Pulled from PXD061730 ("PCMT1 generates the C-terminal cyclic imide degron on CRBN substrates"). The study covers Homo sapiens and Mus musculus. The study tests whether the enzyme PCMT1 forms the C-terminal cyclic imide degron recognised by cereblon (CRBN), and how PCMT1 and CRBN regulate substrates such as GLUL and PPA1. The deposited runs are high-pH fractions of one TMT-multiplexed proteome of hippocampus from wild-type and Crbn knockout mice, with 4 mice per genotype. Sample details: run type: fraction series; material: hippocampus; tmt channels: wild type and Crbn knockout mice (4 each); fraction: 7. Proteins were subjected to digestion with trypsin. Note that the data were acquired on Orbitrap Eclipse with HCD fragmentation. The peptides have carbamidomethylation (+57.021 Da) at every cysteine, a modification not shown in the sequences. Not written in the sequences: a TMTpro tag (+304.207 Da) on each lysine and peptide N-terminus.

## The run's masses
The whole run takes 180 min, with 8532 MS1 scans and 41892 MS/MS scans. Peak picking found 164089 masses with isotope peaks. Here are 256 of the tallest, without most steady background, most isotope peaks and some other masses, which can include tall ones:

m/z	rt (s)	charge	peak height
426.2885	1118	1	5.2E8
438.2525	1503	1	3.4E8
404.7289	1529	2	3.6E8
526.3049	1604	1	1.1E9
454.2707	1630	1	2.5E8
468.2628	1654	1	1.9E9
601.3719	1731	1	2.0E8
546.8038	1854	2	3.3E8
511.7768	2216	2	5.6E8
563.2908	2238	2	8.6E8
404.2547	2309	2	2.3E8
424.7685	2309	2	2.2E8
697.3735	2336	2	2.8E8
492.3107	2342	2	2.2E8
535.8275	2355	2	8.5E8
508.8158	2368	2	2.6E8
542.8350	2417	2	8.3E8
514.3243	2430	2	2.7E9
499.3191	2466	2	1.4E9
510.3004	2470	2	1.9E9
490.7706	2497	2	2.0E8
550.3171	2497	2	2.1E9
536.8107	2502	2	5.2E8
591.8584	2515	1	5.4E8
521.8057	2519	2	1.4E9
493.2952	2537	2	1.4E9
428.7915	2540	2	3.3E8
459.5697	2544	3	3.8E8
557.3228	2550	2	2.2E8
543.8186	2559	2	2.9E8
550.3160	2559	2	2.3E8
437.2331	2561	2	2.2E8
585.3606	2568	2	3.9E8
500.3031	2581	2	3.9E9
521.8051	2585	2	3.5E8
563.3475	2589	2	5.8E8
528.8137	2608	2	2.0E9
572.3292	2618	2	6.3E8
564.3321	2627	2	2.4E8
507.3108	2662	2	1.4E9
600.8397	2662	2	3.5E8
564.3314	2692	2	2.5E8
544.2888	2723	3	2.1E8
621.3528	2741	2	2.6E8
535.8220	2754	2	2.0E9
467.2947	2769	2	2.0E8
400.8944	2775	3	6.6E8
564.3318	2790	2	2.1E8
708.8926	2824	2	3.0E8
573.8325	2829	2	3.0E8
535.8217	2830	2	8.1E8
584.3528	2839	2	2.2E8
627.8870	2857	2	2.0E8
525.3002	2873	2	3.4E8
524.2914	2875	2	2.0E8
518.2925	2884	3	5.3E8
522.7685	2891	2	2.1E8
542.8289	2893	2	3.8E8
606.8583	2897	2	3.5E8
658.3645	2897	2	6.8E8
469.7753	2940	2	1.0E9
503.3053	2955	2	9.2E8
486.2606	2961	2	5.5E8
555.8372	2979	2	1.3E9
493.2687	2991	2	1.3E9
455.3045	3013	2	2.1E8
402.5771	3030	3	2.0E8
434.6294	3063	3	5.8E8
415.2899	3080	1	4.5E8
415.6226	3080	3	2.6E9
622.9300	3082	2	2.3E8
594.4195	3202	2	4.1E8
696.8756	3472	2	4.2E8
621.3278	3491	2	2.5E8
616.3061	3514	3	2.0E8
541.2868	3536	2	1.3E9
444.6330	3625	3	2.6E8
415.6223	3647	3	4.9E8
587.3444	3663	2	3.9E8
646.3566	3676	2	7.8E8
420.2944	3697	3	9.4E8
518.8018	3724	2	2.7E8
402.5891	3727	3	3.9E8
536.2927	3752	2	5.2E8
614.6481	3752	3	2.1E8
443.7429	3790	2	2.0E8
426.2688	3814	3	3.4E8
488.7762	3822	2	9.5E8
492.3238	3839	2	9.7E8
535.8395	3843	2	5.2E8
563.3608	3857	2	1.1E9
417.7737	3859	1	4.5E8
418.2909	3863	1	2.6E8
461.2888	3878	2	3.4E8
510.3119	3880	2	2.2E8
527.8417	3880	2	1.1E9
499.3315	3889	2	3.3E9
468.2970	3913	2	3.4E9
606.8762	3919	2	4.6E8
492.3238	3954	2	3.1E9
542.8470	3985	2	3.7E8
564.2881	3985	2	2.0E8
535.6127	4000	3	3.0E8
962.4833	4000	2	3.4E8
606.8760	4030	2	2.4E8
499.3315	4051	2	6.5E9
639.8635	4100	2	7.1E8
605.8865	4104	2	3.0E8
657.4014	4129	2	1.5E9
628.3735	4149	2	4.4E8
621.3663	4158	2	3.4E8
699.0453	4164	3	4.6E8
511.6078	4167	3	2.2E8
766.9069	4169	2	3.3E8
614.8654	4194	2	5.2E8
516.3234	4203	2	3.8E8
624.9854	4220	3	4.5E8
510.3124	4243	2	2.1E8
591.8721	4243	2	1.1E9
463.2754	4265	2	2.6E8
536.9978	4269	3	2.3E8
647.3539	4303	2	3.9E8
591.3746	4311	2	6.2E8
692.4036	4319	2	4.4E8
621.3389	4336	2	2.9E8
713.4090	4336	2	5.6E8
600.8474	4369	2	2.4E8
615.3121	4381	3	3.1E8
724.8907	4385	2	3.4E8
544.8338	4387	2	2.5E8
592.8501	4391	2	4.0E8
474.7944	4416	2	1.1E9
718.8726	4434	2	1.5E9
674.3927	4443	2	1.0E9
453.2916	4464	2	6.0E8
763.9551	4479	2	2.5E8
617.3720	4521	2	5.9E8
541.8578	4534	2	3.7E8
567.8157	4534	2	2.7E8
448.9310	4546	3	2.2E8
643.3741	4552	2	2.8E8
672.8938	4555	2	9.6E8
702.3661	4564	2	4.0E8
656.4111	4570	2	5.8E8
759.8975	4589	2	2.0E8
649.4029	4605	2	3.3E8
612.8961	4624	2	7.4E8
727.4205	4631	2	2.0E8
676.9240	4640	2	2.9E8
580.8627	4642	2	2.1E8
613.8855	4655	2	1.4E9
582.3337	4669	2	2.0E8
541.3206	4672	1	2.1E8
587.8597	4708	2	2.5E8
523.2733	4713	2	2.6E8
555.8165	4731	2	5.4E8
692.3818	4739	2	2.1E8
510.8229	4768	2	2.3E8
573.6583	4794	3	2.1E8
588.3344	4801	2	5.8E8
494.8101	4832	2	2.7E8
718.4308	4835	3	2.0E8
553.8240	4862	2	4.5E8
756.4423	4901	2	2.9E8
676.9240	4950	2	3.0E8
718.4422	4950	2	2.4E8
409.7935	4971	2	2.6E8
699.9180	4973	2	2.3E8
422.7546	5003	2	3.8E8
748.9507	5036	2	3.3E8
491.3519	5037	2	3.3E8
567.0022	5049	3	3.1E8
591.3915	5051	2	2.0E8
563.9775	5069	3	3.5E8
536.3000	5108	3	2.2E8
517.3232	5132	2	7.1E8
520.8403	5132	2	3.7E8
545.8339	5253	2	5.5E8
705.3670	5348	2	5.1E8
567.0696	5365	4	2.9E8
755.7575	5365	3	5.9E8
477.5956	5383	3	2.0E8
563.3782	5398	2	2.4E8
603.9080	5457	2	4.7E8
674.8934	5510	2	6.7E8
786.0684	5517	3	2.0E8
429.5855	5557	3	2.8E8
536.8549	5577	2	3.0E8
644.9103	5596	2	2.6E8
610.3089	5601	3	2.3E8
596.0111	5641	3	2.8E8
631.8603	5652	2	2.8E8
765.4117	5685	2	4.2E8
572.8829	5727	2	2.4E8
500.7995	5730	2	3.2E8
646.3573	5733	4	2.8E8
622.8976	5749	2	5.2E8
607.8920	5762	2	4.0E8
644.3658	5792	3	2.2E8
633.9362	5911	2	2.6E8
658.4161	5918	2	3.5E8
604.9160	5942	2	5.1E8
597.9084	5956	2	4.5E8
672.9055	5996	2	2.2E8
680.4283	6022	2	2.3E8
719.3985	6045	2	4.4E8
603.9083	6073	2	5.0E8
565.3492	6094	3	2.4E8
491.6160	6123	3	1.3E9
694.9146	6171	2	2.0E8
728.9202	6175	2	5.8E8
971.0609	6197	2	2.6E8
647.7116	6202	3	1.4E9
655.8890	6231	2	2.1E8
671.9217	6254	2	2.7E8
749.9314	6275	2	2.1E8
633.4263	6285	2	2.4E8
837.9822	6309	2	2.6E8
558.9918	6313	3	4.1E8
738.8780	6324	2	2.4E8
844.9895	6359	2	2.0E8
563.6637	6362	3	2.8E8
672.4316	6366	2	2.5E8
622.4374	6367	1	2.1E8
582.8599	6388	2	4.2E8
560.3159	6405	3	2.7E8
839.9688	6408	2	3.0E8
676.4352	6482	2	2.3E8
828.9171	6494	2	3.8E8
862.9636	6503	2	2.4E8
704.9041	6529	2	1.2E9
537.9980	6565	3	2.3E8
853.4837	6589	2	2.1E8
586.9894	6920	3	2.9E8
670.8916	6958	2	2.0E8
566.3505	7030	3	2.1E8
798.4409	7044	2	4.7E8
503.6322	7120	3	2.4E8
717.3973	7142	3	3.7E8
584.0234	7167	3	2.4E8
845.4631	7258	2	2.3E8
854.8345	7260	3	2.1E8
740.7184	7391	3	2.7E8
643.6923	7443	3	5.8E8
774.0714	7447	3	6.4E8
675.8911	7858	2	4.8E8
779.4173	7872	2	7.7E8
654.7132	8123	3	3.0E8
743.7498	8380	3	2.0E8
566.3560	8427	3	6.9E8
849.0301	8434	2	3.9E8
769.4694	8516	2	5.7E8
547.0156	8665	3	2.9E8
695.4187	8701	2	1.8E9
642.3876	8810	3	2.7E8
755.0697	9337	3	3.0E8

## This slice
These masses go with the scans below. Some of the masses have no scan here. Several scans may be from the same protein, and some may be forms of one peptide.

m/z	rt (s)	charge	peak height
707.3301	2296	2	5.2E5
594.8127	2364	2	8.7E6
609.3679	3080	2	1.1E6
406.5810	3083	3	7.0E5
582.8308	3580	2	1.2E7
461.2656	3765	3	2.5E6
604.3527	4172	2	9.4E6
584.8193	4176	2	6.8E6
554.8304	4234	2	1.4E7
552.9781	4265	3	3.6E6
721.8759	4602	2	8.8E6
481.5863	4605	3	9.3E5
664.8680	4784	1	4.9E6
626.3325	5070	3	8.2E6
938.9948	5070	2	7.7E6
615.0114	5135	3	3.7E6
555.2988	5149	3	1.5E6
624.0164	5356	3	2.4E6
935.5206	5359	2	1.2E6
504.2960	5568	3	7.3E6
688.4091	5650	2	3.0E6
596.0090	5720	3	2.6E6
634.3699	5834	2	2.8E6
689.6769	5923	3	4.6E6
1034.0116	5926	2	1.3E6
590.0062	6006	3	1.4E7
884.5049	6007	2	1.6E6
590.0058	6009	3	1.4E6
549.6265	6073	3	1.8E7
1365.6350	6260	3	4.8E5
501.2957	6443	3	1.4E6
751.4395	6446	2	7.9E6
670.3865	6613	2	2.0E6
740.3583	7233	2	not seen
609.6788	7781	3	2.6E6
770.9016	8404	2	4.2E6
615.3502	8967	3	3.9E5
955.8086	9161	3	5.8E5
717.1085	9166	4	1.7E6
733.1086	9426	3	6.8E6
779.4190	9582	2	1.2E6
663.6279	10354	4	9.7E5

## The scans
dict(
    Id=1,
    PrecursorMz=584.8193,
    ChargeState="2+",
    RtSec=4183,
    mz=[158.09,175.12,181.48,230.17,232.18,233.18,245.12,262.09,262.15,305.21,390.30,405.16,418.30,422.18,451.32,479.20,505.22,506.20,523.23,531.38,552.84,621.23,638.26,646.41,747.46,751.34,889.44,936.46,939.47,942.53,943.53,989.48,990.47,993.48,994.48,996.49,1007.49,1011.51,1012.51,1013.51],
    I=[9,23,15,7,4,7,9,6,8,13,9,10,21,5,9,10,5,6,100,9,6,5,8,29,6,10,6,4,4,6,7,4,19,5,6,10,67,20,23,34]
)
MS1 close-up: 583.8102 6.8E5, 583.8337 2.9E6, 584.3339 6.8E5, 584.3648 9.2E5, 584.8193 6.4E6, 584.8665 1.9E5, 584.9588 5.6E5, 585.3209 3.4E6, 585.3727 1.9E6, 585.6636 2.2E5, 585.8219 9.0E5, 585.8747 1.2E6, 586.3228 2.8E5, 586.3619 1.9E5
Peak identities:
- y1, 175.12
- y2, 262.15
- y3, 422.18
- y4, 523.23
- y5, 638.26
- y6, 751.34
- b1, 418.30
- b2, 531.38
- b3, 646.41
- b4, 747.46
- y1-NH3, 158.09
- y2-NH3, 245.12
- y3-NH3, 405.16
- y4-H2O, 505.22
- y4-NH3, 506.20
- y5-NH3, 621.23
- a1, 390.30
- internal-TC, 262.09
- cleaved tag, 305.21
Best candidate: ILDTCSR
Match confidence: favoured, 75%
Lower-ranked matches: LLDTCSR, outside chance, 20%
I/L variants: identical fragment masses.

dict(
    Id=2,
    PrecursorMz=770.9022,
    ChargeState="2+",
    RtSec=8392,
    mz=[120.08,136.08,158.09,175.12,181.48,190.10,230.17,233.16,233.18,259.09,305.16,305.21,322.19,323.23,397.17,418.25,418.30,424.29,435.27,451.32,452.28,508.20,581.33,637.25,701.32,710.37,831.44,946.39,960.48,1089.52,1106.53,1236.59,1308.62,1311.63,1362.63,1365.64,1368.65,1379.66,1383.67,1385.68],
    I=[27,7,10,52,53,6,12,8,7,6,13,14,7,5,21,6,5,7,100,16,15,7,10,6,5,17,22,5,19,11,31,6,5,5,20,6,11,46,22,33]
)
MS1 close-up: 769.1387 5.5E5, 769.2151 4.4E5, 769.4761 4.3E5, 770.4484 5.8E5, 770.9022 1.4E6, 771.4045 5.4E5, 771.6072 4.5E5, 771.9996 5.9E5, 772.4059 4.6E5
Peak identities:
- y1, 175.12
- y2, 322.19
- y3, 435.27
- y7, 831.44
- y8, 960.48
- y9, 1089.52
- b1, 452.28
- b2, 581.33
- b3, 710.37
- b7, 1106.53
- y1-NH3, 158.09
- y2-NH3, 305.16
- y3-NH3, 418.25
- y6-NH3, 701.32
- a1, 424.29
- internal-EE, 259.09
- internal-LN[Ammonia-loss]AD, 397.17
- Imm-F, 120.08
- cleaved tag, 305.21
Best candidate: FEELN[Ammonia-loss]ADLFR
Match confidence: favoured, 70%

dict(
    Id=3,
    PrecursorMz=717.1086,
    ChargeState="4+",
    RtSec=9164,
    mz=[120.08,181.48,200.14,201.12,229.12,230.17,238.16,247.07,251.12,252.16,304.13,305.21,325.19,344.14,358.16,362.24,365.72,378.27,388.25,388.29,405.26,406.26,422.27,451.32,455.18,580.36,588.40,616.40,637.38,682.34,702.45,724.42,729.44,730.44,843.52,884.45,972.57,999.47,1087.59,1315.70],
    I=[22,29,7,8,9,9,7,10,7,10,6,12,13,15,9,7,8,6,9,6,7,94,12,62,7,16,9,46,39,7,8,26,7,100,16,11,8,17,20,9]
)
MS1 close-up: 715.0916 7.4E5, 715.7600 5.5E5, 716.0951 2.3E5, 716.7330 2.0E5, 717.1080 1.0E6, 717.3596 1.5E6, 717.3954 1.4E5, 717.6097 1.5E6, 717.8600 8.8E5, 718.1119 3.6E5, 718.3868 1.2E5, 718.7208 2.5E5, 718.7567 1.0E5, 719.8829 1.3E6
Peak identities:
- y1, 451.32
- y2, 580.36
- y3, 637.38
- y4, 724.42
- y5, 884.45
- y6, 999.47
- b1, 406.26
- b3, 616.40
- b4, 730.44
- b5, 843.52
- b6, 972.57
- b7, 1087.59
- b9, 1315.70
- a1, 378.27
- a3, 588.40
- a4, 702.45
- internal-DL-CO, 201.12
- internal-DL, 229.12
- internal-DM, 247.07
- internal-PLN, 325.19
- internal-DLD, 344.14
- internal-LED, 358.16
- internal-PLNLED, 682.34
- Imm-F, 120.08
- cleaved tag, 305.21
Best candidate: TPLNLEDLDMFSSVDCSGEK
Match confidence: secure, 99%

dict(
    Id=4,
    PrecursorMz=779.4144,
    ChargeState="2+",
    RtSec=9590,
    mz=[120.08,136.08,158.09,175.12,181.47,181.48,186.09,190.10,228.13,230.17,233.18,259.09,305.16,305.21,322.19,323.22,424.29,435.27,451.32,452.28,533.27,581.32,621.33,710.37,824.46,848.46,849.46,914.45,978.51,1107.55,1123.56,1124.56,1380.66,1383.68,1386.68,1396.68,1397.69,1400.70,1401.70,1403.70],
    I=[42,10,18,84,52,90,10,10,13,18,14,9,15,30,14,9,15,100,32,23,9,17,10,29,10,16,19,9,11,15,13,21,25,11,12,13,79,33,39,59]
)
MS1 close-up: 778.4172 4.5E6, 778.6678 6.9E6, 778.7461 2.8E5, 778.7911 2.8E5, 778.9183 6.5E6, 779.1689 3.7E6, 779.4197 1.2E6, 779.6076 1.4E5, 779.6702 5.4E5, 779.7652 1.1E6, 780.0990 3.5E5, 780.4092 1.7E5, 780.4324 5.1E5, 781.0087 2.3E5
Peak identities:
- y1, 175.12
- y2, 322.19
- y3, 435.27
- y5, 621.33
- y7, 848.46
- b1, 452.28
- b2, 581.32
- b3, 710.37
- b7, 1123.56
- y1-NH3, 158.09
- y2-NH3, 305.16
- y4-NH3, 533.27
- a1, 424.29
- Imm-F, 120.08
- cleaved tag, 305.21
Best candidate: FEELNADLFR
Match confidence: secure, 99%

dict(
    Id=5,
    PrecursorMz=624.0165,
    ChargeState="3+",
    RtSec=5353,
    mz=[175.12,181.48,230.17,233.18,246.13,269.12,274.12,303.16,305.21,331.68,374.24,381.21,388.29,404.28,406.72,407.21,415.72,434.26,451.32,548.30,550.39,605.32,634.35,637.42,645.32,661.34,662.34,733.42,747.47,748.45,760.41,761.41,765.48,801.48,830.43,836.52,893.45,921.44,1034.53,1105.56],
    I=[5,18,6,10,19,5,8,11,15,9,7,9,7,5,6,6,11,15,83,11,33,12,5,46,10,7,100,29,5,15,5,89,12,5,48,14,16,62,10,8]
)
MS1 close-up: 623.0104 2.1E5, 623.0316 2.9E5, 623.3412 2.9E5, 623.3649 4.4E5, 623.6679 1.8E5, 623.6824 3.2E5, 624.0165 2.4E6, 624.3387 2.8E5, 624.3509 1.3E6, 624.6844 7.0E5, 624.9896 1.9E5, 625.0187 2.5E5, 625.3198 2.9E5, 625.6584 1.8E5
Peak identities:
- y1, 451.32
- y2, 550.39
- y3, 637.42
- y4, 765.48
- y5, 836.52
- b1, 434.26
- b2, 548.30
- b3, 605.32
- b4, 662.34
- b5, 761.41
- b6, 921.44
- b7, 1034.53
- b8, 1105.56
- y4-H2O, 747.47
- y4-NH3, 748.45
- y4-H2O(2+), 374.24
- b4-NH3, 645.32
- a4, 634.35
- a5, 733.42
- a6, 893.45
- internal-CI-CO, 246.13
- internal-CI, 274.12
- cleaved tag, 305.21
Best candidate: ENGGVCIAQSVK
Match confidence: secure, 99%

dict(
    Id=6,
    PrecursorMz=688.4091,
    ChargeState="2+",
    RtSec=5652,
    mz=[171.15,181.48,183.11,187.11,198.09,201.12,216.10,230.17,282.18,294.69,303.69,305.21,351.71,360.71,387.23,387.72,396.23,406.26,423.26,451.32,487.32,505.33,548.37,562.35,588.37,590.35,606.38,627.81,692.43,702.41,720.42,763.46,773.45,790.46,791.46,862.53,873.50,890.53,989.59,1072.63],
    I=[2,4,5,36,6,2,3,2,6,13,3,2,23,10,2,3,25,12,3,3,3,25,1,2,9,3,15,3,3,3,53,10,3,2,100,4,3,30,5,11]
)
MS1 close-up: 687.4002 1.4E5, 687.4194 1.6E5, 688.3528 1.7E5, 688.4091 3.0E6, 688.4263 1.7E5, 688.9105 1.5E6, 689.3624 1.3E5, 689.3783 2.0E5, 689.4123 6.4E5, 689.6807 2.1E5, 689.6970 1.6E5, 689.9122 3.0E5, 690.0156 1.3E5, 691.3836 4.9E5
Peak identities:
- y2, 187.11
- y4, 387.23
- b1, 406.26
- b2, 505.33
- b3, 606.38
- b4, 720.42
- b5, 791.46
- b6, 890.53
- b7, 989.59
- b2-H2O, 487.32
- b3-H2O, 588.37
- b4-H2O, 702.41
- b5-H2O, 773.45
- b6-NH3, 873.50
- b8-H2O, 1072.63
- a4, 692.43
- a5, 763.46
- a6, 862.53
- internal-VT-H2O, 183.11
- internal-TN-H2O, 198.09
- internal-VT, 201.12
- internal-TN, 216.10
- cleaved tag, 305.21
Best candidate: TVTNAVVTVPA
Match confidence: secure, 99%

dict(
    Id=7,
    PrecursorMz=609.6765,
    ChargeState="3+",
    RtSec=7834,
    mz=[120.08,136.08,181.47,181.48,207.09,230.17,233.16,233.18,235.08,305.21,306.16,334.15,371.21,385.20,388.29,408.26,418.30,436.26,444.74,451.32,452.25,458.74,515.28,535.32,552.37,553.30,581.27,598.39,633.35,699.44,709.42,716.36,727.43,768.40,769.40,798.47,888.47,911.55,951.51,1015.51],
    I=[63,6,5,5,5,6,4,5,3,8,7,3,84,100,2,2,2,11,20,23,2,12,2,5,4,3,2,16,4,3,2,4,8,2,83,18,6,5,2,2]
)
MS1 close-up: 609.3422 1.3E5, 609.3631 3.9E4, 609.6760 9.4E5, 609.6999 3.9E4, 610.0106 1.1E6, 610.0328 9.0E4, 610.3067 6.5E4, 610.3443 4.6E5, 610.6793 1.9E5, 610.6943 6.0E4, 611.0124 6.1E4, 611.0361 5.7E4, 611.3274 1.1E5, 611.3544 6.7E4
Peak identities:
- y1, 451.32
- y2, 598.39
- y3, 727.43
- y4, 798.47
- y5, 911.55
- b1, 436.26
- b2, 535.32
- b4, 769.40
- b4(2+), 385.20
- b5(2+), 458.74
- b6(2+), 515.28
- y3-H2O, 709.42
- a1, 408.26
- internal-N[Ammonia-loss]H-CO, 207.09
- internal-N[Ammonia-loss]H, 235.08
- internal-VN[Ammonia-loss]H, 334.15
- Imm-F, 120.08
- cleaved tag, 305.21
Best candidate: MVN[Ammonia-loss]HFIAEFK
Match confidence: favoured, 75%

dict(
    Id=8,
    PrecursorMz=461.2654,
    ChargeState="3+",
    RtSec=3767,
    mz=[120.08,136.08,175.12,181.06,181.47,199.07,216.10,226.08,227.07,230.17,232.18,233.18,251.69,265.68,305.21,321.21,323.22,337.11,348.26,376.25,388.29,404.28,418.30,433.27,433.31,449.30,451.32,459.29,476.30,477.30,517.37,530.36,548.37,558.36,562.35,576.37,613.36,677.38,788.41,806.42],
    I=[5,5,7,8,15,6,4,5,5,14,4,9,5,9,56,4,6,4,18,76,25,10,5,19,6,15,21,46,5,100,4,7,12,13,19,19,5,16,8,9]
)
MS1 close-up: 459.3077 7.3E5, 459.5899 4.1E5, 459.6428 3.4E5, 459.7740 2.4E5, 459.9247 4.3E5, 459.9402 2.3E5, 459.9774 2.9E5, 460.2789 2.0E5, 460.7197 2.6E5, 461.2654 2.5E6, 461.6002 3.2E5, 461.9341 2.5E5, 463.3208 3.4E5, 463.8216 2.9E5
Peak identities:
- y1, 451.32
- y2, 562.35
- y3, 677.38
- y4, 806.42
- b1, 376.25
- b2, 477.30
- b3, 576.37
- y1-H2O, 433.31
- y4-H2O, 788.41
- b2-H2O, 459.29
- b3-H2O, 558.36
- a1, 348.26
- a2, 449.30
- a3, 548.37
- internal-DE[Dehydrated]-CO, 199.07
- internal-DE[Dehydrated], 227.07
- cleaved tag, 305.21
Best candidate: ATVEDE[Dehydrated]K
Match confidence: favoured, 70%
Lower-ranked matches: ATVED[Dehydrated]EK, outside chance, 20%
The fragments leave the site open.

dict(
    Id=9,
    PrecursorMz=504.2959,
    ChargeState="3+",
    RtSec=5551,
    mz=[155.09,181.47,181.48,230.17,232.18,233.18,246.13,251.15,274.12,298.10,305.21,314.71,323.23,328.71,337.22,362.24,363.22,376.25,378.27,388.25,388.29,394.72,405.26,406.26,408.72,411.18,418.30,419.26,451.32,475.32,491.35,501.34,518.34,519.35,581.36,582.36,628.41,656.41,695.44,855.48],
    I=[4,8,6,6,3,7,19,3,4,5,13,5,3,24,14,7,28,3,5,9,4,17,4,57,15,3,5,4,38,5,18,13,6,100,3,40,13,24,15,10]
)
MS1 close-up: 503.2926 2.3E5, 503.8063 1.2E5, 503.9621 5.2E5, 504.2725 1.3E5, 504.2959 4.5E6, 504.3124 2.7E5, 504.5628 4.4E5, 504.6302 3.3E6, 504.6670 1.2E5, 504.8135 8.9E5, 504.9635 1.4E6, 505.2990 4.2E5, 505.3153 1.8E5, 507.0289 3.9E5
Peak identities:
- y1, 451.32
- y2, 582.36
- y3, 695.44
- y4, 855.48
- b1, 406.26
- b2, 519.35
- b3, 656.41
- b3(2+), 328.71
- b4(2+), 408.72
- b2-H2O, 501.34
- a1, 378.27
- a2, 491.35
- a3, 628.41
- internal-CL-CO, 246.13
- internal-LH, 251.15
- internal-CL, 274.12
- internal-HC, 298.10
- internal-LHC, 411.18
- cleaved tag, 305.21
Best candidate: TLHCLMK
Match confidence: secure, 99%

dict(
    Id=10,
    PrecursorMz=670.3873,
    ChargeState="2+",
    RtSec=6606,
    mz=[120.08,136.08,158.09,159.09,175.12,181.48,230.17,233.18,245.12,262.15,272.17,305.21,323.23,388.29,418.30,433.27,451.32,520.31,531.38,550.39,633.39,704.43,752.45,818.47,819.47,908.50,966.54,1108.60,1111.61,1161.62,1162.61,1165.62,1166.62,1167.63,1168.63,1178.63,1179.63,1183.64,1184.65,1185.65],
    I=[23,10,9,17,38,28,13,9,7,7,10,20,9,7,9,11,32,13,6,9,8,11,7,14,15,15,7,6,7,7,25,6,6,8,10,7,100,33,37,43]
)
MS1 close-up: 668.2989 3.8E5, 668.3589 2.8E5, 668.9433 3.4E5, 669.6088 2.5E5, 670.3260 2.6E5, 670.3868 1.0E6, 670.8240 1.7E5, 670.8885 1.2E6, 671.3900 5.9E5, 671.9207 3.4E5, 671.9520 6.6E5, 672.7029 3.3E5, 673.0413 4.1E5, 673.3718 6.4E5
Peak identities:
- y1, 175.12
- y2, 262.15
- b1, 433.27
- b2, 520.31
- b3, 633.39
- b4, 704.43
- b5, 818.47
- y1-NH3, 158.09
- y2-NH3, 245.12
- Imm-F, 120.08
- cleaved tag, 305.21
- b5 M+1, 819.47
Best candidate: QSIANFLSR
Match confidence: secure, 99%

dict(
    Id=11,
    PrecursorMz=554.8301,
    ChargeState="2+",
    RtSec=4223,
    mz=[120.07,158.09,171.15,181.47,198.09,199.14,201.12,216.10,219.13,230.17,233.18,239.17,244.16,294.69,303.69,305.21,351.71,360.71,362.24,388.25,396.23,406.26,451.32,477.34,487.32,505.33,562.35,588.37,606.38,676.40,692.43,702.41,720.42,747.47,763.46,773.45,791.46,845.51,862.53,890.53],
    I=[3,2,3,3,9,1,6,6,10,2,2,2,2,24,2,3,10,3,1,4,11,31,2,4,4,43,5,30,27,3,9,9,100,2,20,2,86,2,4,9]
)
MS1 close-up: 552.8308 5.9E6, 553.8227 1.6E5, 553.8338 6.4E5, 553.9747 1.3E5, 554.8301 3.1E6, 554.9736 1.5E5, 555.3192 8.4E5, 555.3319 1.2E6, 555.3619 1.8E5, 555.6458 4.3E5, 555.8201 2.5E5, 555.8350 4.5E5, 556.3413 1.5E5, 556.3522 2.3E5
Against scan 6, this peptide measures about 267.16 Da lighter. Recurring here: scan 6's b1, b2, b3, b4, b5 and b6. Moved by the same mass: scan 6's y4 to 120.07 (y1 here).
Peak identities:
- y1, 120.07
- y2, 219.13
- b1, 406.26
- b2, 505.33
- b3, 606.38
- b4, 720.42
- b5, 791.46
- b6, 890.53
- y2-H2O, 201.12
- b2-H2O, 487.32
- b3-H2O, 588.37
- b4-H2O, 702.41
- b5-H2O, 773.45
- a2, 477.34
- a4, 692.43
- a5, 763.46
- a6, 862.53
- internal-VV-CO, 171.15
- internal-TN-H2O, 198.09
- internal-VV, 199.14
- internal-TN, 216.10
- cleaved tag, 305.21
Best candidate: TVTNAVVT
Match confidence: secure, 99%

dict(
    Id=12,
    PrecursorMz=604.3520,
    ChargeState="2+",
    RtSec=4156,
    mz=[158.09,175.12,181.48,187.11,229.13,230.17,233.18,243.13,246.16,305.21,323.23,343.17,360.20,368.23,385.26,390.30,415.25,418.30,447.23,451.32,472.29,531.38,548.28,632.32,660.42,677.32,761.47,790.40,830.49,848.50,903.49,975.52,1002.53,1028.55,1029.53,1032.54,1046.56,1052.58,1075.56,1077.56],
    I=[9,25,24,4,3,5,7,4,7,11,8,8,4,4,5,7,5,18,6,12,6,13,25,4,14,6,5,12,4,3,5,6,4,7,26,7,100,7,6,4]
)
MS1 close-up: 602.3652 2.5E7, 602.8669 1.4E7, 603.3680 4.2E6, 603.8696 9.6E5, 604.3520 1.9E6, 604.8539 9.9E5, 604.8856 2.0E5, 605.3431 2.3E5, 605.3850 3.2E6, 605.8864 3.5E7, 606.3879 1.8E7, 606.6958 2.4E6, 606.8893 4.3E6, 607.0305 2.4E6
Peak identities:
- y1, 175.12
- y2, 246.16
- y3, 360.20
- y4, 447.23
- y5, 548.28
- y6, 677.32
- y7, 790.40
- b1, 418.30
- b2, 531.38
- b3, 660.42
- b4, 761.47
- b5, 848.50
- y1-NH3, 158.09
- y2-NH3, 229.13
- y3-NH3, 343.17
- b5-H2O, 830.49
- a1, 390.30
- cleaved tag, 305.21
Best candidate: LLETSNAR
Match confidence: secure, 99%

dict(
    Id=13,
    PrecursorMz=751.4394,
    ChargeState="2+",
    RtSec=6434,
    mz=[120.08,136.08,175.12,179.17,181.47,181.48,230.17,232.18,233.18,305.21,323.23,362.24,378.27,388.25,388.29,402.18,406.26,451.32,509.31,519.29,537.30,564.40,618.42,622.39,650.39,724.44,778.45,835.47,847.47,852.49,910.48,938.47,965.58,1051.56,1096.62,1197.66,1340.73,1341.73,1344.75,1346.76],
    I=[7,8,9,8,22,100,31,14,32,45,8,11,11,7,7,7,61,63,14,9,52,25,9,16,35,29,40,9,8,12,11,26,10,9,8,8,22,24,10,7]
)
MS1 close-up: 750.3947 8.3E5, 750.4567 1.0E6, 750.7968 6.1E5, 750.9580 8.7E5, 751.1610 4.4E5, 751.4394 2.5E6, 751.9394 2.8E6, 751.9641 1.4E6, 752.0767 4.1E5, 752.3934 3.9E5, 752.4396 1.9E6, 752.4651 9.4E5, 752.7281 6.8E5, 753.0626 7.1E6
Peak identities:
- y1, 451.32
- y2, 564.40
- y3, 724.44
- y4, 852.49
- y5, 965.58
- y6, 1096.62
- b1, 406.26
- b2, 537.30
- b3, 650.39
- b4, 778.45
- b5, 938.47
- b6, 1051.56
- y4-NH3, 835.47
- b2-H2O, 519.29
- a1, 378.27
- a2, 509.31
- a3, 622.39
- a5, 910.48
- internal-LQC, 402.18
- cleaved tag, 305.21
Best candidate: TMLQCLK
Match confidence: secure, 99%

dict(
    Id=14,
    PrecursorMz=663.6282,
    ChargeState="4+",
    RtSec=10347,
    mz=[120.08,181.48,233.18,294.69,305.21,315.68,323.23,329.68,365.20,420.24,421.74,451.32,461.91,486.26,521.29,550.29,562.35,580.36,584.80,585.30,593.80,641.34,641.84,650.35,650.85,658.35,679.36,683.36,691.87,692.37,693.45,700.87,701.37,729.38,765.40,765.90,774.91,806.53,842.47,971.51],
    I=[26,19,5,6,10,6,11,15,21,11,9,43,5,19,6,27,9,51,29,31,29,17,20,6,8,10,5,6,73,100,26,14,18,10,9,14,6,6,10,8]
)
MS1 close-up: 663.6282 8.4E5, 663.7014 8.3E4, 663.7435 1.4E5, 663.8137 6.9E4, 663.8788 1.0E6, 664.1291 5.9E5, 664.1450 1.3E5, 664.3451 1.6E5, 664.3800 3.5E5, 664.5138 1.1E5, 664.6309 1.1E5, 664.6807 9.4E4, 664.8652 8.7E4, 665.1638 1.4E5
Peak identities:
- y1, 451.32
- y2, 580.36
- y3, 693.45
- y4, 806.53
- b1, 420.24
- b2, 521.29
- b3, 658.35
- b3(2+), 329.68
- b4, 729.38
- b4(2+), 365.20
- b5, 842.47
- b5(2+), 421.74
- b6, 971.51
- b6(2+), 486.26
- b7(2+), 550.29
- b8(2+), 593.80
- b9(2+), 650.35
- b10(2+), 700.87
- y2-H2O, 562.35
- b8-H2O(2+), 584.80
- b9-H2O(2+), 641.34
- b10-H2O(2+), 691.87
- b11-H2O(2+), 765.40
- Imm-F, 120.08
- cleaved tag, 305.21
- b8-H2O(2+) M+1, 585.30
- b9-H2O(2+) M+1, 641.84
- b9(2+) M+1, 650.85
- b10-H2O(2+) M+1, 692.37
- b10(2+) M+1, 701.37
- b11-H2O(2+) M+1, 765.90
Best candidate: DTHALEQSLTFVQALIEK
Match confidence: secure, 99%

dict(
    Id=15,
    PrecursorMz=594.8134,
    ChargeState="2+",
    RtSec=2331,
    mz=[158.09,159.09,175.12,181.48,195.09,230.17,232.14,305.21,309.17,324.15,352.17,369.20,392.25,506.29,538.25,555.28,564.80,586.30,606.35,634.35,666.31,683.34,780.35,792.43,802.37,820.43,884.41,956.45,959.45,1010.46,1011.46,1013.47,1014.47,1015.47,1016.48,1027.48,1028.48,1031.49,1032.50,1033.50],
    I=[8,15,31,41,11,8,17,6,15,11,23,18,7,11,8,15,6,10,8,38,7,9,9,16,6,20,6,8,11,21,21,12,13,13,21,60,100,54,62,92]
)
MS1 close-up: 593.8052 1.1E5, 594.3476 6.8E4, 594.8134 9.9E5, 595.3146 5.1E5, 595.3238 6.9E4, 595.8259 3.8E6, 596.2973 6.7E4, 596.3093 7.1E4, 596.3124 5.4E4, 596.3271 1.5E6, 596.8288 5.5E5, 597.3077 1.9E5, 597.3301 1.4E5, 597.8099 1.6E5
Peak identities:
- y1, 175.12
- y2, 232.14
- y3, 369.20
- y4, 555.28
- y5, 683.34
- b1, 392.25
- b2, 506.29
- b3, 634.35
- b4, 820.43
- y1-NH3, 158.09
- y3-NH3, 352.17
- y4-NH3, 538.25
- y5-NH3, 666.31
- y6-NH3, 780.35
- a3, 606.35
- a4, 792.43
- precursor-NH3(2+), 586.30
- Imm-W, 159.09
- cleaved tag, 305.21
Best candidate: SNQWHGR
Match confidence: secure, 99%

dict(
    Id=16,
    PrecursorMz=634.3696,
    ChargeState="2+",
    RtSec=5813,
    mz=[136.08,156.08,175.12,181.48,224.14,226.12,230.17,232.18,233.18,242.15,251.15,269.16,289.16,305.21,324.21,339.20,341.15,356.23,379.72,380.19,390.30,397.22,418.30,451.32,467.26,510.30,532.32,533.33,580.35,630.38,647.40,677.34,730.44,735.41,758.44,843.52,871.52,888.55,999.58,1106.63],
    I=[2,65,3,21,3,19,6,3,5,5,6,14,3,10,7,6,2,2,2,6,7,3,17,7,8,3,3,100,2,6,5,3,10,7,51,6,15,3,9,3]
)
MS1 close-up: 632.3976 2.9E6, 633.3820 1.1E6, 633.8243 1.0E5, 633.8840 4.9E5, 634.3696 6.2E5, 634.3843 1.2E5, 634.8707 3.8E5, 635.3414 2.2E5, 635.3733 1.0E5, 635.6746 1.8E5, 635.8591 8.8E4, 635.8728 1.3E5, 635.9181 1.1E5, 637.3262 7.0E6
Peak identities:
- y1, 156.08
- y2, 269.16
- y3, 397.22
- y4, 510.30
- y6, 735.41
- b1, 418.30
- b2, 533.33
- b3, 630.38
- b4, 758.44
- b5, 871.52
- b6, 999.58
- y2-H2O, 251.15
- y3-NH3, 380.19
- a1, 390.30
- a4, 730.44
- a5, 843.52
- internal-PQ, 226.12
- internal-QL, 242.15
- internal-PQL, 339.20
- internal-DPQ, 341.15
- internal-PQLQ, 467.26
- internal-PQLQL, 580.35
- cleaved tag, 305.21
Best candidate: LDPQLQLH
Match confidence: secure, 99%

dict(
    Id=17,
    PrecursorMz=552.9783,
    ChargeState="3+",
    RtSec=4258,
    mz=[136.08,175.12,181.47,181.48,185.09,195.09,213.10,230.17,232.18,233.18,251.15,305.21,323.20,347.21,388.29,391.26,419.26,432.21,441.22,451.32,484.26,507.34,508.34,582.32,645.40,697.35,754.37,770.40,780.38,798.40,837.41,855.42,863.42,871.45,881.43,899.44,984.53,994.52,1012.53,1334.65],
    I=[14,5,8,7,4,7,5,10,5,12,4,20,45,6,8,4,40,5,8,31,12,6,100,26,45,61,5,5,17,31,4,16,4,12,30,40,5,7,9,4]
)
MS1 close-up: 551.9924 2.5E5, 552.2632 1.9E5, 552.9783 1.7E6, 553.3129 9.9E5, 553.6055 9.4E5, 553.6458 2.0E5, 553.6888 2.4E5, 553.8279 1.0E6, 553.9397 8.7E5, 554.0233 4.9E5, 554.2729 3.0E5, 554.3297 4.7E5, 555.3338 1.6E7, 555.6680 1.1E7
Peak identities:
- y1, 451.32
- y2, 508.34
- y3, 645.40
- y3(2+), 323.20
- b1, 419.26
- b2, 582.32
- b3, 697.35
- b4, 798.40
- b5, 899.44
- b6, 1012.53
- b4-H2O, 780.38
- b5-H2O, 881.43
- b6-H2O, 994.52
- a1, 391.26
- a4, 770.40
- a5, 871.45
- a6, 984.53
- internal-HG, 195.09
- internal-IH, 251.15
- Imm-Y, 136.08
- cleaved tag, 305.21
Best candidate: NYDTTIHGK
Match confidence: secure, 99%

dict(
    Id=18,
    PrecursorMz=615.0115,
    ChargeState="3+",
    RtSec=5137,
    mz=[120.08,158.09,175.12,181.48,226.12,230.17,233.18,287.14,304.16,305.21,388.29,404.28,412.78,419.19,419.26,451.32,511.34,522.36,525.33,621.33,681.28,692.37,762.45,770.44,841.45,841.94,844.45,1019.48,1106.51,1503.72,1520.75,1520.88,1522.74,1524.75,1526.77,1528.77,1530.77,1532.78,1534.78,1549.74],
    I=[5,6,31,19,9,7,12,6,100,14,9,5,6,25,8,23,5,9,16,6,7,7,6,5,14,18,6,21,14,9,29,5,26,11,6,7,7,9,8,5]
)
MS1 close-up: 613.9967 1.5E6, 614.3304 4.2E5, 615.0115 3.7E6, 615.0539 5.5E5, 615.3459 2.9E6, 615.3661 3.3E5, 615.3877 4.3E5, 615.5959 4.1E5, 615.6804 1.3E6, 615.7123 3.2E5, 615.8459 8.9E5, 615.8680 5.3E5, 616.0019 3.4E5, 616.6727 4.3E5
Peak identities:
- y1, 175.12
- y2, 304.16
- y3, 419.19
- y5, 681.28
- y8, 1019.48
- y9, 1106.51
- b2(2+), 412.78
- b4(2+), 525.33
- b8(2+), 770.44
- y1-NH3, 158.09
- y2-NH3, 287.14
- internal-PQ, 226.12
- Imm-F, 120.08
- cleaved tag, 305.21
Best candidate: KSPQIFDDER
Match confidence: secure, 99%

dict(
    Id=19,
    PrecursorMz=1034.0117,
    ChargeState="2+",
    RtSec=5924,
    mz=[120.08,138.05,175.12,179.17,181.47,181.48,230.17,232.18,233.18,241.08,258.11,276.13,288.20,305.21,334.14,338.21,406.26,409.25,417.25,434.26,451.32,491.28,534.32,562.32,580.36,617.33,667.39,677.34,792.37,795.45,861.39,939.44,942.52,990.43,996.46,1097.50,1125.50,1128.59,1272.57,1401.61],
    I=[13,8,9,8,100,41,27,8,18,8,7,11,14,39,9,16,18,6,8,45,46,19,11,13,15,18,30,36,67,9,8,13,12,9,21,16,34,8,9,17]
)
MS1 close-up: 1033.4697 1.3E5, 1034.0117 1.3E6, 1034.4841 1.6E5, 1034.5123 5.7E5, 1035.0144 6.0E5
Peak identities:
- y1, 451.32
- y2, 580.36
- y3, 667.39
- y4, 795.45
- y5, 942.52
- y7, 1128.59
- b1, 434.26
- b2, 491.28
- b3, 562.32
- b4, 677.34
- b5, 792.37
- b6, 939.44
- b7, 996.46
- b8, 1125.50
- b9, 1272.57
- a1, 406.26
- a3, 534.32
- a8, 1097.50
- internal-FQ, 276.13
- internal-FGE, 334.14
- Imm-F, 120.08
- cleaved tag, 305.21
Best candidate: EGADDFGEFQSEK
Match confidence: secure, 99%

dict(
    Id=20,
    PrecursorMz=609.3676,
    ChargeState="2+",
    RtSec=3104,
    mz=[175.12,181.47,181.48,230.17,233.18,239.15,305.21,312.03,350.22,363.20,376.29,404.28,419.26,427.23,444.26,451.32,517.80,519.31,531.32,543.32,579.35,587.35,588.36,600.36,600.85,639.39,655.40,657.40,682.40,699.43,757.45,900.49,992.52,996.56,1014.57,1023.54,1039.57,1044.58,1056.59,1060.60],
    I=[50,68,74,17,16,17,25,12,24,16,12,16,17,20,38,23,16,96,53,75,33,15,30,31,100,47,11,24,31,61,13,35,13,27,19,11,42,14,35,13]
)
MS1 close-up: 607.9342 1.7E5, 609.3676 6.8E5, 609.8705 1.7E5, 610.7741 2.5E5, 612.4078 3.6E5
Peak identities:
- y1, 175.12
- y4, 444.26
- y5, 600.36
- y6, 699.43
- y6(2+), 350.22
- b1, 404.28
- b2, 519.31
- y4-NH3, 427.23
- y6-NH3, 682.40
- b4-NH3, 757.45
- a1, 376.29
- precursor-NH3(2+), 600.85
- cleaved tag, 305.21
Best candidate: VDVRPATR
Match confidence: secure, 99%

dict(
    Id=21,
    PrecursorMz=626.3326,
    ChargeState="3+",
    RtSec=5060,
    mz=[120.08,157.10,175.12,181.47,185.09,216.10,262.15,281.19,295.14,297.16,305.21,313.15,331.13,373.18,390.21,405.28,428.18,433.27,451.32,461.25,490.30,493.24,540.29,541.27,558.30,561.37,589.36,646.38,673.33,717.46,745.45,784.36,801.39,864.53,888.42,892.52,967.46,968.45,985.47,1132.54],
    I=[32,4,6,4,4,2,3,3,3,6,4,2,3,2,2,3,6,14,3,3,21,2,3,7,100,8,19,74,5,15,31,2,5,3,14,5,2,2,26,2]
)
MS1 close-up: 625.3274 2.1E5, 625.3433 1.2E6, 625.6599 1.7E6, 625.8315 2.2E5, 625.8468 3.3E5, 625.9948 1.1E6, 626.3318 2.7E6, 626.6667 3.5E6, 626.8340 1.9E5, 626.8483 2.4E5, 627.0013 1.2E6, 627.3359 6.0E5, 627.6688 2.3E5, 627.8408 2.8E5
Peak identities:
- y1, 175.12
- y2, 262.15
- y3, 390.21
- y4, 461.25
- y5, 558.30
- y6, 673.33
- y7, 801.39
- y8, 888.42
- y9, 985.47
- y9(2+), 493.24
- y10, 1132.54
- b1, 433.27
- b2, 490.30
- b3, 589.36
- b4, 646.38
- b5, 745.45
- b6, 892.52
- y3-NH3, 373.18
- y5-H2O, 540.29
- y5-NH3, 541.27
- y7-NH3, 784.36
- y9-H2O, 967.46
- y9-NH3, 968.45
- a1, 405.28
- a3, 561.37
- a5, 717.46
- a6, 864.53
- internal-GV, 157.10
- internal-PS, 185.09
- internal-SQ, 216.10
- internal-PSQ-H2O, 295.14
- internal-PAQ, 297.16
- internal-PSQ, 313.15
- internal-SQD, 331.13
- internal-PSQD, 428.18
- Imm-F, 120.08
- cleaved tag, 305.21
Best candidate: QGVGVFPSQDPAQSR
Match confidence: secure, 99%

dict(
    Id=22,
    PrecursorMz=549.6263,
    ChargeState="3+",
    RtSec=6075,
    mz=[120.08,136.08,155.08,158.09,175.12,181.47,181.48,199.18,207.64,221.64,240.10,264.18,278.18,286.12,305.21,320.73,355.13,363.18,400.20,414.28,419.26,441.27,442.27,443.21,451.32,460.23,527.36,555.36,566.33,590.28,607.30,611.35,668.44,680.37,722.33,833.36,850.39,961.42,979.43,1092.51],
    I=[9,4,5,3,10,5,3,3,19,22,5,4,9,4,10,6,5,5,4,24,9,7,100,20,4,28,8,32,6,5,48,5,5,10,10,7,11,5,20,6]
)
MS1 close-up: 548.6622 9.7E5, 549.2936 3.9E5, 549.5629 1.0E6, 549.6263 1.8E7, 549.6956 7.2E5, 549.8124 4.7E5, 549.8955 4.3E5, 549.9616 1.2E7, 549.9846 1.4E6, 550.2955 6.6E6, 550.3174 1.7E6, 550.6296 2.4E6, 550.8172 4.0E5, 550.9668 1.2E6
Peak identities:
- y1, 175.12
- y3, 363.18
- y4, 460.23
- y5, 607.30
- y6, 722.33
- y7, 850.39
- y8, 979.43
- y9, 1092.51
- b1, 442.27
- b1(2+), 221.64
- b2, 555.36
- b2(2+), 278.18
- b3, 668.44
- y1-NH3, 158.09
- y4-NH3, 443.21
- y5-NH3, 590.28
- y7-NH3, 833.36
- y8-H2O, 961.42
- a1, 414.28
- a2, 527.36
- internal-PG, 155.08
- internal-PGM, 286.12
- Imm-F, 120.08
- cleaved tag, 305.21
Best candidate: HLIEQDFPGMR
Match confidence: secure, 99%

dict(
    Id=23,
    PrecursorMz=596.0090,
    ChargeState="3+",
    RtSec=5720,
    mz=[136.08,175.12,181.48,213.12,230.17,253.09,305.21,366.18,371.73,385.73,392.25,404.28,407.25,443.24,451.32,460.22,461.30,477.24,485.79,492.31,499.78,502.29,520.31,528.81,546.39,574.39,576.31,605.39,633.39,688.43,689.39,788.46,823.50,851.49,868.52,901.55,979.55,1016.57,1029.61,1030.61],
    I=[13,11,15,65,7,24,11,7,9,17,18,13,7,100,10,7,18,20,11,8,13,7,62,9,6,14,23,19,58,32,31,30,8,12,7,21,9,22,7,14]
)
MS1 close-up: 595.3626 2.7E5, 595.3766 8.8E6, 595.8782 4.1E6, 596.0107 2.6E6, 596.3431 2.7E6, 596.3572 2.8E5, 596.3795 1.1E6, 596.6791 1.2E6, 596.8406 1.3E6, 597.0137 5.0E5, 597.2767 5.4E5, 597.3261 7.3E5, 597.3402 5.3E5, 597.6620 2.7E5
Peak identities:
- y1, 175.12
- y5, 477.24
- y6, 576.31
- y7, 689.39
- y8, 788.46
- y9, 901.55
- y10, 1016.57
- b1, 392.25
- b2, 520.31
- b3, 633.39
- b4(2+), 385.73
- b5(2+), 443.24
- b6(2+), 499.78
- y5-NH3, 460.22
- b2-H2O, 502.29
- a2, 492.31
- a3, 605.39
- internal-HD, 253.09
- internal-IHD, 366.18
- cleaved tag, 305.21
Best candidate: SQIHDIVLVGGSTR
Match confidence: secure, 99%

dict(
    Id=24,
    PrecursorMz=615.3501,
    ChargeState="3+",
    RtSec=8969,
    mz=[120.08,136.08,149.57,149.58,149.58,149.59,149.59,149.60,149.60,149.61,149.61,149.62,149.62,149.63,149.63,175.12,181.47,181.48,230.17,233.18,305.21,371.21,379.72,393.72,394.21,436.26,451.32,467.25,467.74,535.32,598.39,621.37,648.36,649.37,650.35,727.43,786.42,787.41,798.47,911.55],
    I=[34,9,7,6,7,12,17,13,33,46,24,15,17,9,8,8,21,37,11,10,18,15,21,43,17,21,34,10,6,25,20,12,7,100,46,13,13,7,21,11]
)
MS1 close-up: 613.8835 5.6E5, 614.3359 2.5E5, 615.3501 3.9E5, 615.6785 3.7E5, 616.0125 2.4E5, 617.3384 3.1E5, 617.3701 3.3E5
Peak identities:
- y1, 451.32
- y2, 598.39
- y3, 727.43
- y4, 798.47
- y5, 911.55
- b1, 436.26
- b2, 535.32
- b3, 649.37
- b4, 786.42
- b4(2+), 393.72
- b5(2+), 467.25
- a3, 621.37
- Imm-F, 120.08
- cleaved tag, 305.21
Best candidate: MVNHFIAEFK
Match confidence: secure, 99%

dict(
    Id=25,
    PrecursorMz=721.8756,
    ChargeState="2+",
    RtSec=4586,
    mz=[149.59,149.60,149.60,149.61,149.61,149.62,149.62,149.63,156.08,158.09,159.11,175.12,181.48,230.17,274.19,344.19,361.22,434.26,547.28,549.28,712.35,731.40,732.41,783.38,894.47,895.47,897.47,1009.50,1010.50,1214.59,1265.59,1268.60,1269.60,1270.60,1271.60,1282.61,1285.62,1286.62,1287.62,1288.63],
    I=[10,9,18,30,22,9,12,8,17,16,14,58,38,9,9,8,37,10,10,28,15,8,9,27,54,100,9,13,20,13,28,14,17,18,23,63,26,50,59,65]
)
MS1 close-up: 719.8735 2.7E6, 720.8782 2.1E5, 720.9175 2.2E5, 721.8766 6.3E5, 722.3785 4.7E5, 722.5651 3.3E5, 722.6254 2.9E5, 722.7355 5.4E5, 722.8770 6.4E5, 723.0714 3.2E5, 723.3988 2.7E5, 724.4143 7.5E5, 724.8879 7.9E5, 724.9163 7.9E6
Peak identities:
- y1, 175.12
- y2, 274.19
- y3, 361.22
- y5, 547.28
- y7, 731.40
- y8, 894.47
- y9, 1009.50
- b1, 434.26
- b2, 549.28
- b3, 712.35
- b4, 783.38
- y1-NH3, 158.09
- y3-NH3, 344.19
Best candidate: EDYALGESVR
Match confidence: secure, 99%

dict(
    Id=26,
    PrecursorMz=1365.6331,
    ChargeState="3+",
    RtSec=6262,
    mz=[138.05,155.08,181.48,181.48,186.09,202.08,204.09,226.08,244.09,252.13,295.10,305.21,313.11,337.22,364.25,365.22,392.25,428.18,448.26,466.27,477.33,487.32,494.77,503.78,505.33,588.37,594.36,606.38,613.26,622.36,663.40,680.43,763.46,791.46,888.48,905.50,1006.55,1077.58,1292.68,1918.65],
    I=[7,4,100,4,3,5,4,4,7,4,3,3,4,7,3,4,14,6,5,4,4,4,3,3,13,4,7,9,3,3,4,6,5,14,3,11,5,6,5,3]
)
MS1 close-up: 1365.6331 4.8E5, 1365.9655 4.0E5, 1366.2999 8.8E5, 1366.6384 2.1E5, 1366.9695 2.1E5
Peak identities:
- b1, 392.25
- b2, 505.33
- b3, 606.38
- b4, 663.40
- b5, 791.46
- b6, 905.50
- b7, 1006.55
- b8, 1077.58
- b10, 1292.68
- y2-H2O, 202.08
- b2-H2O, 487.32
- b3-H2O, 588.37
- b6-NH3, 888.48
- a1, 364.25
- a2, 477.33
- a5, 763.46
- internal-PPG, 252.13
- internal-PPGL, 365.22
- internal-PSNE, 428.18
- internal-PPGLT, 466.27
- internal-PSNENA, 613.26
- cleaved tag, 305.21
Best candidate: SLTGQNTATNPPGLTGVGFSSSSSSSSSSSPSNENATSNS
Match confidence: uncertain, 60%

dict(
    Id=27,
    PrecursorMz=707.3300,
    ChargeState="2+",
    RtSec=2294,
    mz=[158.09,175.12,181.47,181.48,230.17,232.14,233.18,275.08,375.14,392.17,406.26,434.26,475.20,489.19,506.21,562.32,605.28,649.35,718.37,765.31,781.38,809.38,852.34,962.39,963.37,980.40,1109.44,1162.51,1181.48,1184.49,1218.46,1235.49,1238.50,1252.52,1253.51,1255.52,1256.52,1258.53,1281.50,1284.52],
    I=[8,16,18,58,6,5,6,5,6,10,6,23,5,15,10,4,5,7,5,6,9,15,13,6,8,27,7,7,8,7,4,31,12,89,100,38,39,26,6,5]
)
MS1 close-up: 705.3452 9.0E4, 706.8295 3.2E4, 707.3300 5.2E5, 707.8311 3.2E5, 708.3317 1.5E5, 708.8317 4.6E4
Peak identities:
- y1, 175.12
- y2, 232.14
- y3, 392.17
- y4, 506.21
- y5, 605.28
- y6, 765.31
- y7, 852.34
- y8, 980.40
- b1, 434.26
- b2, 562.32
- b3, 649.35
- b4, 809.38
- y1-NH3, 158.09
- y3-NH3, 375.14
- y4-NH3, 489.19
- y8-H2O, 962.39
- y8-NH3, 963.37
- a1, 406.26
- a4, 781.38
- internal-QSCV, 475.20
Best candidate: EQSCVNCGR
Match confidence: secure, 99%

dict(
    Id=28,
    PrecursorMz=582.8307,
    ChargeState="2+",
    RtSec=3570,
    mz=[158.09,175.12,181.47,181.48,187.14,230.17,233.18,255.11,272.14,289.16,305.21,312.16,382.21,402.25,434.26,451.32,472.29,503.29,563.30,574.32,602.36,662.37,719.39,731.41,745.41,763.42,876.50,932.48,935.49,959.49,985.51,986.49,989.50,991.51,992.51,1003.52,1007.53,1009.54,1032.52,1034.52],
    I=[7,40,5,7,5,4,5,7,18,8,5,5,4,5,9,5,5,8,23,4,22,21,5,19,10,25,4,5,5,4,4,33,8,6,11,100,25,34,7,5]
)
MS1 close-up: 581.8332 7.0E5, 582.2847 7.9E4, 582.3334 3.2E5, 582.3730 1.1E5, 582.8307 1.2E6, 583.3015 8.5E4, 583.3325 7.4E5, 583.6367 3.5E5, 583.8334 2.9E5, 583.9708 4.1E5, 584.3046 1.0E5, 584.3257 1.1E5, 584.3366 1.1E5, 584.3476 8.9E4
Peak identities:
- y1, 175.12
- y2, 289.16
- y3, 402.25
- y4, 503.29
- y5, 602.36
- y6, 731.41
- b1, 434.26
- b2, 563.30
- b3, 662.37
- b4, 763.42
- b5, 876.50
- y1-NH3, 158.09
- y2-NH3, 272.14
- b4-H2O, 745.41
- precursor-NH3(2+), 574.32
- cleaved tag, 305.21
Best candidate: EEVTINR
Match confidence: secure, 99%

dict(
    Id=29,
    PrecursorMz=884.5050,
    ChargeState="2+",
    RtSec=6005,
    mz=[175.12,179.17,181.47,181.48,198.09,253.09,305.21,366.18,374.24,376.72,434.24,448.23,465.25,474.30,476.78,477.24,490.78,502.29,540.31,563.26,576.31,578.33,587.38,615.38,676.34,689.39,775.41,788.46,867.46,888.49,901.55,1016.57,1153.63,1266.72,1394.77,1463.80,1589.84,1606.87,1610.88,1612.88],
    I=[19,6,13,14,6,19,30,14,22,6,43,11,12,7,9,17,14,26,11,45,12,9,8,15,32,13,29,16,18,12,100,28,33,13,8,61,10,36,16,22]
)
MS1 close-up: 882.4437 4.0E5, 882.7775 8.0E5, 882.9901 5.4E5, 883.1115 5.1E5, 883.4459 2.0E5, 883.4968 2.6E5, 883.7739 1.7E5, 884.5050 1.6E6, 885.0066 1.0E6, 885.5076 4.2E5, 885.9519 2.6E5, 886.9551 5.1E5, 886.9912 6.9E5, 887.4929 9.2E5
Compared with scan 23, the neutral mass is about 18.01 Da lighter. The peaks in common include that scan's y1, y5, y6, y7, y8, y9 and y10. Moved by the same mass: scan 23's b1 to 374.24, b2 to 502.29, b3 to 615.38.
Peak identities:
- y1, 175.12
- y5, 477.24
- y6, 576.31
- y7, 689.39
- y8, 788.46
- y9, 901.55
- y10, 1016.57
- y11, 1153.63
- y12, 1266.72
- y13, 1394.77
- b1, 374.24
- b2, 502.29
- b3, 615.38
- b5, 867.46
- b7(2+), 540.31
- a2, 474.30
- a3, 587.38
- internal-HD, 253.09
- internal-IHD, 366.18
- internal-HDIV, 465.25
- cleaved tag, 305.21
Best candidate: S[Dehydrated]QIHDIVLVGGSTR
Match confidence: probable, 90%

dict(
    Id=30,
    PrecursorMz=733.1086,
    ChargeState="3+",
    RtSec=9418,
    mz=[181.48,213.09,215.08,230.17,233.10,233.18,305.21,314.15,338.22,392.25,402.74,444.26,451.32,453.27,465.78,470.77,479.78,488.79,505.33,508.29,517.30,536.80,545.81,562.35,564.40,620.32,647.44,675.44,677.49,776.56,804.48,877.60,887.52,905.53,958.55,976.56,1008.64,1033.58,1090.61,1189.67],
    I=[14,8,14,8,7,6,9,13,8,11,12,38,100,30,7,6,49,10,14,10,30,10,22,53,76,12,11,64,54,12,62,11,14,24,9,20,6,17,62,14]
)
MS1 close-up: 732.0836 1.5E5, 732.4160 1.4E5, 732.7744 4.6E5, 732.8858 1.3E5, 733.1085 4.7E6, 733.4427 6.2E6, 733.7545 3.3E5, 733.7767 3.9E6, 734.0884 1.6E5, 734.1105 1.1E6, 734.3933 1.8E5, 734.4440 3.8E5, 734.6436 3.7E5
Peak identities:
- y1, 451.32
- y2, 564.40
- y3, 677.49
- y4, 776.56
- y5, 877.60
- y6, 1008.64
- b1, 392.25
- b2, 505.33
- b3, 562.35
- b4, 675.44
- b5, 804.48
- b6, 905.53
- b7, 976.56
- b8, 1033.58
- b9, 1090.61
- b10, 1189.67
- b6-H2O, 887.52
- b7-H2O, 958.55
- a4, 647.44
- internal-MT-H2O, 215.08
- internal-MT, 233.10
- cleaved tag, 305.21
Best candidate: SLGIETAGGVMTVLIK
Match confidence: probable, 95%
Lower-ranked matches: SLGLETAGGVMTVLIK, outside chance, 5%
I/L variants: identical fragment masses.

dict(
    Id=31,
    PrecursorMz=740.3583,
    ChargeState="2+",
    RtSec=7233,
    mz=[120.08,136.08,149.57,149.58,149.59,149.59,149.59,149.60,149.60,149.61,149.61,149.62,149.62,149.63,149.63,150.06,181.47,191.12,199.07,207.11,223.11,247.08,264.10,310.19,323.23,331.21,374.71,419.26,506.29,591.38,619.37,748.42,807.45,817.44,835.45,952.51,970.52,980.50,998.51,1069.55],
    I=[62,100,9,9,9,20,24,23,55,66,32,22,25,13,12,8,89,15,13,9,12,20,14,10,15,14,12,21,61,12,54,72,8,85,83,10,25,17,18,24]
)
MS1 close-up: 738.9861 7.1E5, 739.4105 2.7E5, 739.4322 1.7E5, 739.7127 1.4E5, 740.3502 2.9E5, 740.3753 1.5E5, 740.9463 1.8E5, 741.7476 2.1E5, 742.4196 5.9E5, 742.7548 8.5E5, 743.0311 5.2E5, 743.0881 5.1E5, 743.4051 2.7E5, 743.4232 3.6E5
Peak identities:
- y1, 150.06
- y2, 264.10
- b1, 419.26
- b2, 506.29
- b3, 619.37
- b4, 748.42
- b5, 835.45
- b6, 998.51
- b7, 1069.55
- y2-NH3, 247.08
- b5-H2O, 817.44
- b6-H2O, 980.50
- a3, 591.38
- a5, 807.45
- a6, 970.52
- Imm-F, 120.08
- Imm-Y, 136.08
Best candidate: NSLESYAFNM
Match confidence: secure, 99%

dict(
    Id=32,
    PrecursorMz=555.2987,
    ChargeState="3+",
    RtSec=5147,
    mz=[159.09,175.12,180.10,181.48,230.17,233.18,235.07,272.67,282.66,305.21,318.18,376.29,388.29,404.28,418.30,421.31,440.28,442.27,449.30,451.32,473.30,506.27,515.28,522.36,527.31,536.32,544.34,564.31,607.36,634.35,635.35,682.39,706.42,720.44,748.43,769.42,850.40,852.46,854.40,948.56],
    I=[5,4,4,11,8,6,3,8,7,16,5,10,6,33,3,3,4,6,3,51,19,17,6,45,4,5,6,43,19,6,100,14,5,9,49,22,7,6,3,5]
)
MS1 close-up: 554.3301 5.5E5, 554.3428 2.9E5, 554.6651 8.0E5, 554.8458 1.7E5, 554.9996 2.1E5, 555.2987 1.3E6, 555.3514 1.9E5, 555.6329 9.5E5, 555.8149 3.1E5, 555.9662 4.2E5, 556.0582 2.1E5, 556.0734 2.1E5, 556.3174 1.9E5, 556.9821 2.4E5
Peak identities:
- y1, 451.32
- y2, 522.36
- y3, 682.39
- y4, 769.42
- y6(2+), 515.28
- b1, 404.28
- b2, 564.31
- b3, 635.35
- b4, 748.43
- y5-CH4SO, 852.46
- y6-H2O(2+), 506.27
- a1, 376.29
- a2, 536.32
- a3, 607.36
- a4, 720.44
- internal-M[Oxidation]S, 235.07
- cleaved tag, 305.21
Best candidate: VCALM[Oxidation]SCAK
Match confidence: secure, 99%

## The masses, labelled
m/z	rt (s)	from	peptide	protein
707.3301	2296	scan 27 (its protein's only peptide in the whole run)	EQSCVNCGR	Deaf1 (rests on one peptide)
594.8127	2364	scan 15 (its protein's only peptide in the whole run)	SNQWHGR	Ramac (or a close relative) (rests on one peptide)
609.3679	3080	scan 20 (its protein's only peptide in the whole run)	VDVRPATR	Cpsf7 (rests on one peptide)
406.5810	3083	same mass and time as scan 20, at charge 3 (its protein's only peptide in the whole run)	VDVRPATR	Cpsf7 (rests on one peptide)
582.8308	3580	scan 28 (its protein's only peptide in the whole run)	EEVTINR	Hars2 (rests on one peptide)
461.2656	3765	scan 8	ATVEDE[Dehydrated]K (site uncertain)	Hspa8
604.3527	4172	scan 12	LLETSNAR	Grm4
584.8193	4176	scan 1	ILDTCSR (I or L uncertain)	Grm4 (or a close relative)
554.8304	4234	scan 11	TVTNAVVT	Hspa8
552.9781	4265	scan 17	NYDTTIHGK	Myo1d
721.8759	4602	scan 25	EDYALGESVR	Rnf126
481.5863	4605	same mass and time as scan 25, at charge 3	EDYALGESVR	Rnf126
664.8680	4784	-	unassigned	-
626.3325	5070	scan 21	QGVGVFPSQDPAQSR	Synrg
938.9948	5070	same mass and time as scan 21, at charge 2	QGVGVFPSQDPAQSR	Synrg
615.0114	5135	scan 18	KSPQIFDDER	Myo1d
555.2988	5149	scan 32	VCALM[Oxidation]SCAK	Akr1b1
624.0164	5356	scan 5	ENGGVCIAQSVK	Grm4
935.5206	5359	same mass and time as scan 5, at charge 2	ENGGVCIAQSVK	Grm4
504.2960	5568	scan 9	TLHCLMK	Glg1
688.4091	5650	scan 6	TVTNAVVTVPA	Hspa8
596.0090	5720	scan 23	SQIHDIVLVGGSTR	Hspa8
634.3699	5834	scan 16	LDPQLQLH	Glg1
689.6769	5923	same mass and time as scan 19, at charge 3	EGADDFGEFQSEK	Synrg (or a close relative)
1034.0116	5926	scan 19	EGADDFGEFQSEK	Synrg (or a close relative)
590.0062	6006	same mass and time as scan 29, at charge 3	S[Dehydrated]QIHDIVLVGGSTR	Hspa8
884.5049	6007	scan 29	S[Dehydrated]QIHDIVLVGGSTR	Hspa8
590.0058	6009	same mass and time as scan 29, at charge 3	S[Dehydrated]QIHDIVLVGGSTR	Hspa8
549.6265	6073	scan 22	HLIEQDFPGMR	Ehd1
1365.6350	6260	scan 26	SLTGQNTATNPPGLTGVGFSSSSSSSSSSSPSNENATSNS (uncertain)	Rnf126, if the peptide is right
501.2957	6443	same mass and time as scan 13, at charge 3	TMLQCLK	Glg1
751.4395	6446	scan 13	TMLQCLK	Glg1
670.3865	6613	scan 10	QSIANFLSR	Pnpla8
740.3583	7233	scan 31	NSLESYAFNM	Hspa8
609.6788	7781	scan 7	MVN[Ammonia-loss]HFIAEFK (uncertain)	Hspa8, if the peptide is right
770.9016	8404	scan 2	FEELN[Ammonia-loss]ADLFR (uncertain)	Hspa8 (or a close relative), if the peptide is right
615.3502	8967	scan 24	MVNHFIAEFK	Hspa8
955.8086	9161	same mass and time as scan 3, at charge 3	TPLNLEDLDMFSSVDCSGEK	Synrg (or a close relative)
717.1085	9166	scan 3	TPLNLEDLDMFSSVDCSGEK	Synrg (or a close relative)
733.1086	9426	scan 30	SLGIETAGGVMTVLIK	Hspa8 (or a close relative)
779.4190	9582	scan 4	FEELNADLFR	Hspa8 (or a close relative)
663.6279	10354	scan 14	DTHALEQSLTFVQALIEK	Grm4

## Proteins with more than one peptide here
- Scans 1, 5, 12 and 14: 4 peptides of Metabotropic glutamate receptor 4 (Grm4, Q68EF4). These scans cover residues 105-129, 244-255 and 272-279 of its 912 residues. 1 of the peptides could also come from a close relative.
- Scans 3, 19 and 21: 3 peptides of Isoform 2 of Synergin gamma (Synrg, Q5SV85-2). These scans cover residues 193-207, 525-544 and 855-867 of its 1138 residues. 2 of the peptides could also come from a close relative.
- Scans 4, 6, 8, 11, 23, 24, 29, 30 and 31: 8 peptides of Heat shock cognate 71 kDa protein (Hspa8, P63017). These scans cover residues 138-148, 237-246, 302-311, 329-342, 400-415, 540-549 and 551-557 of its 646 residues. 2 of the peptides could also come from a close relative. Scans 2 and 7 may belong here too.
- Scans 9, 13 and 16: 3 peptides of Golgi apparatus protein 1 (Glg1, Q61543). These scans cover residues 457-463, 895-901 and 997-1004 of its 1175 residues.
- Scans 17 and 18: 2 peptides of Unconventional myosin-Id (Myo1d, Q5SYD0). These scans cover residues 367-375 and 596-605 of its 1006 residues.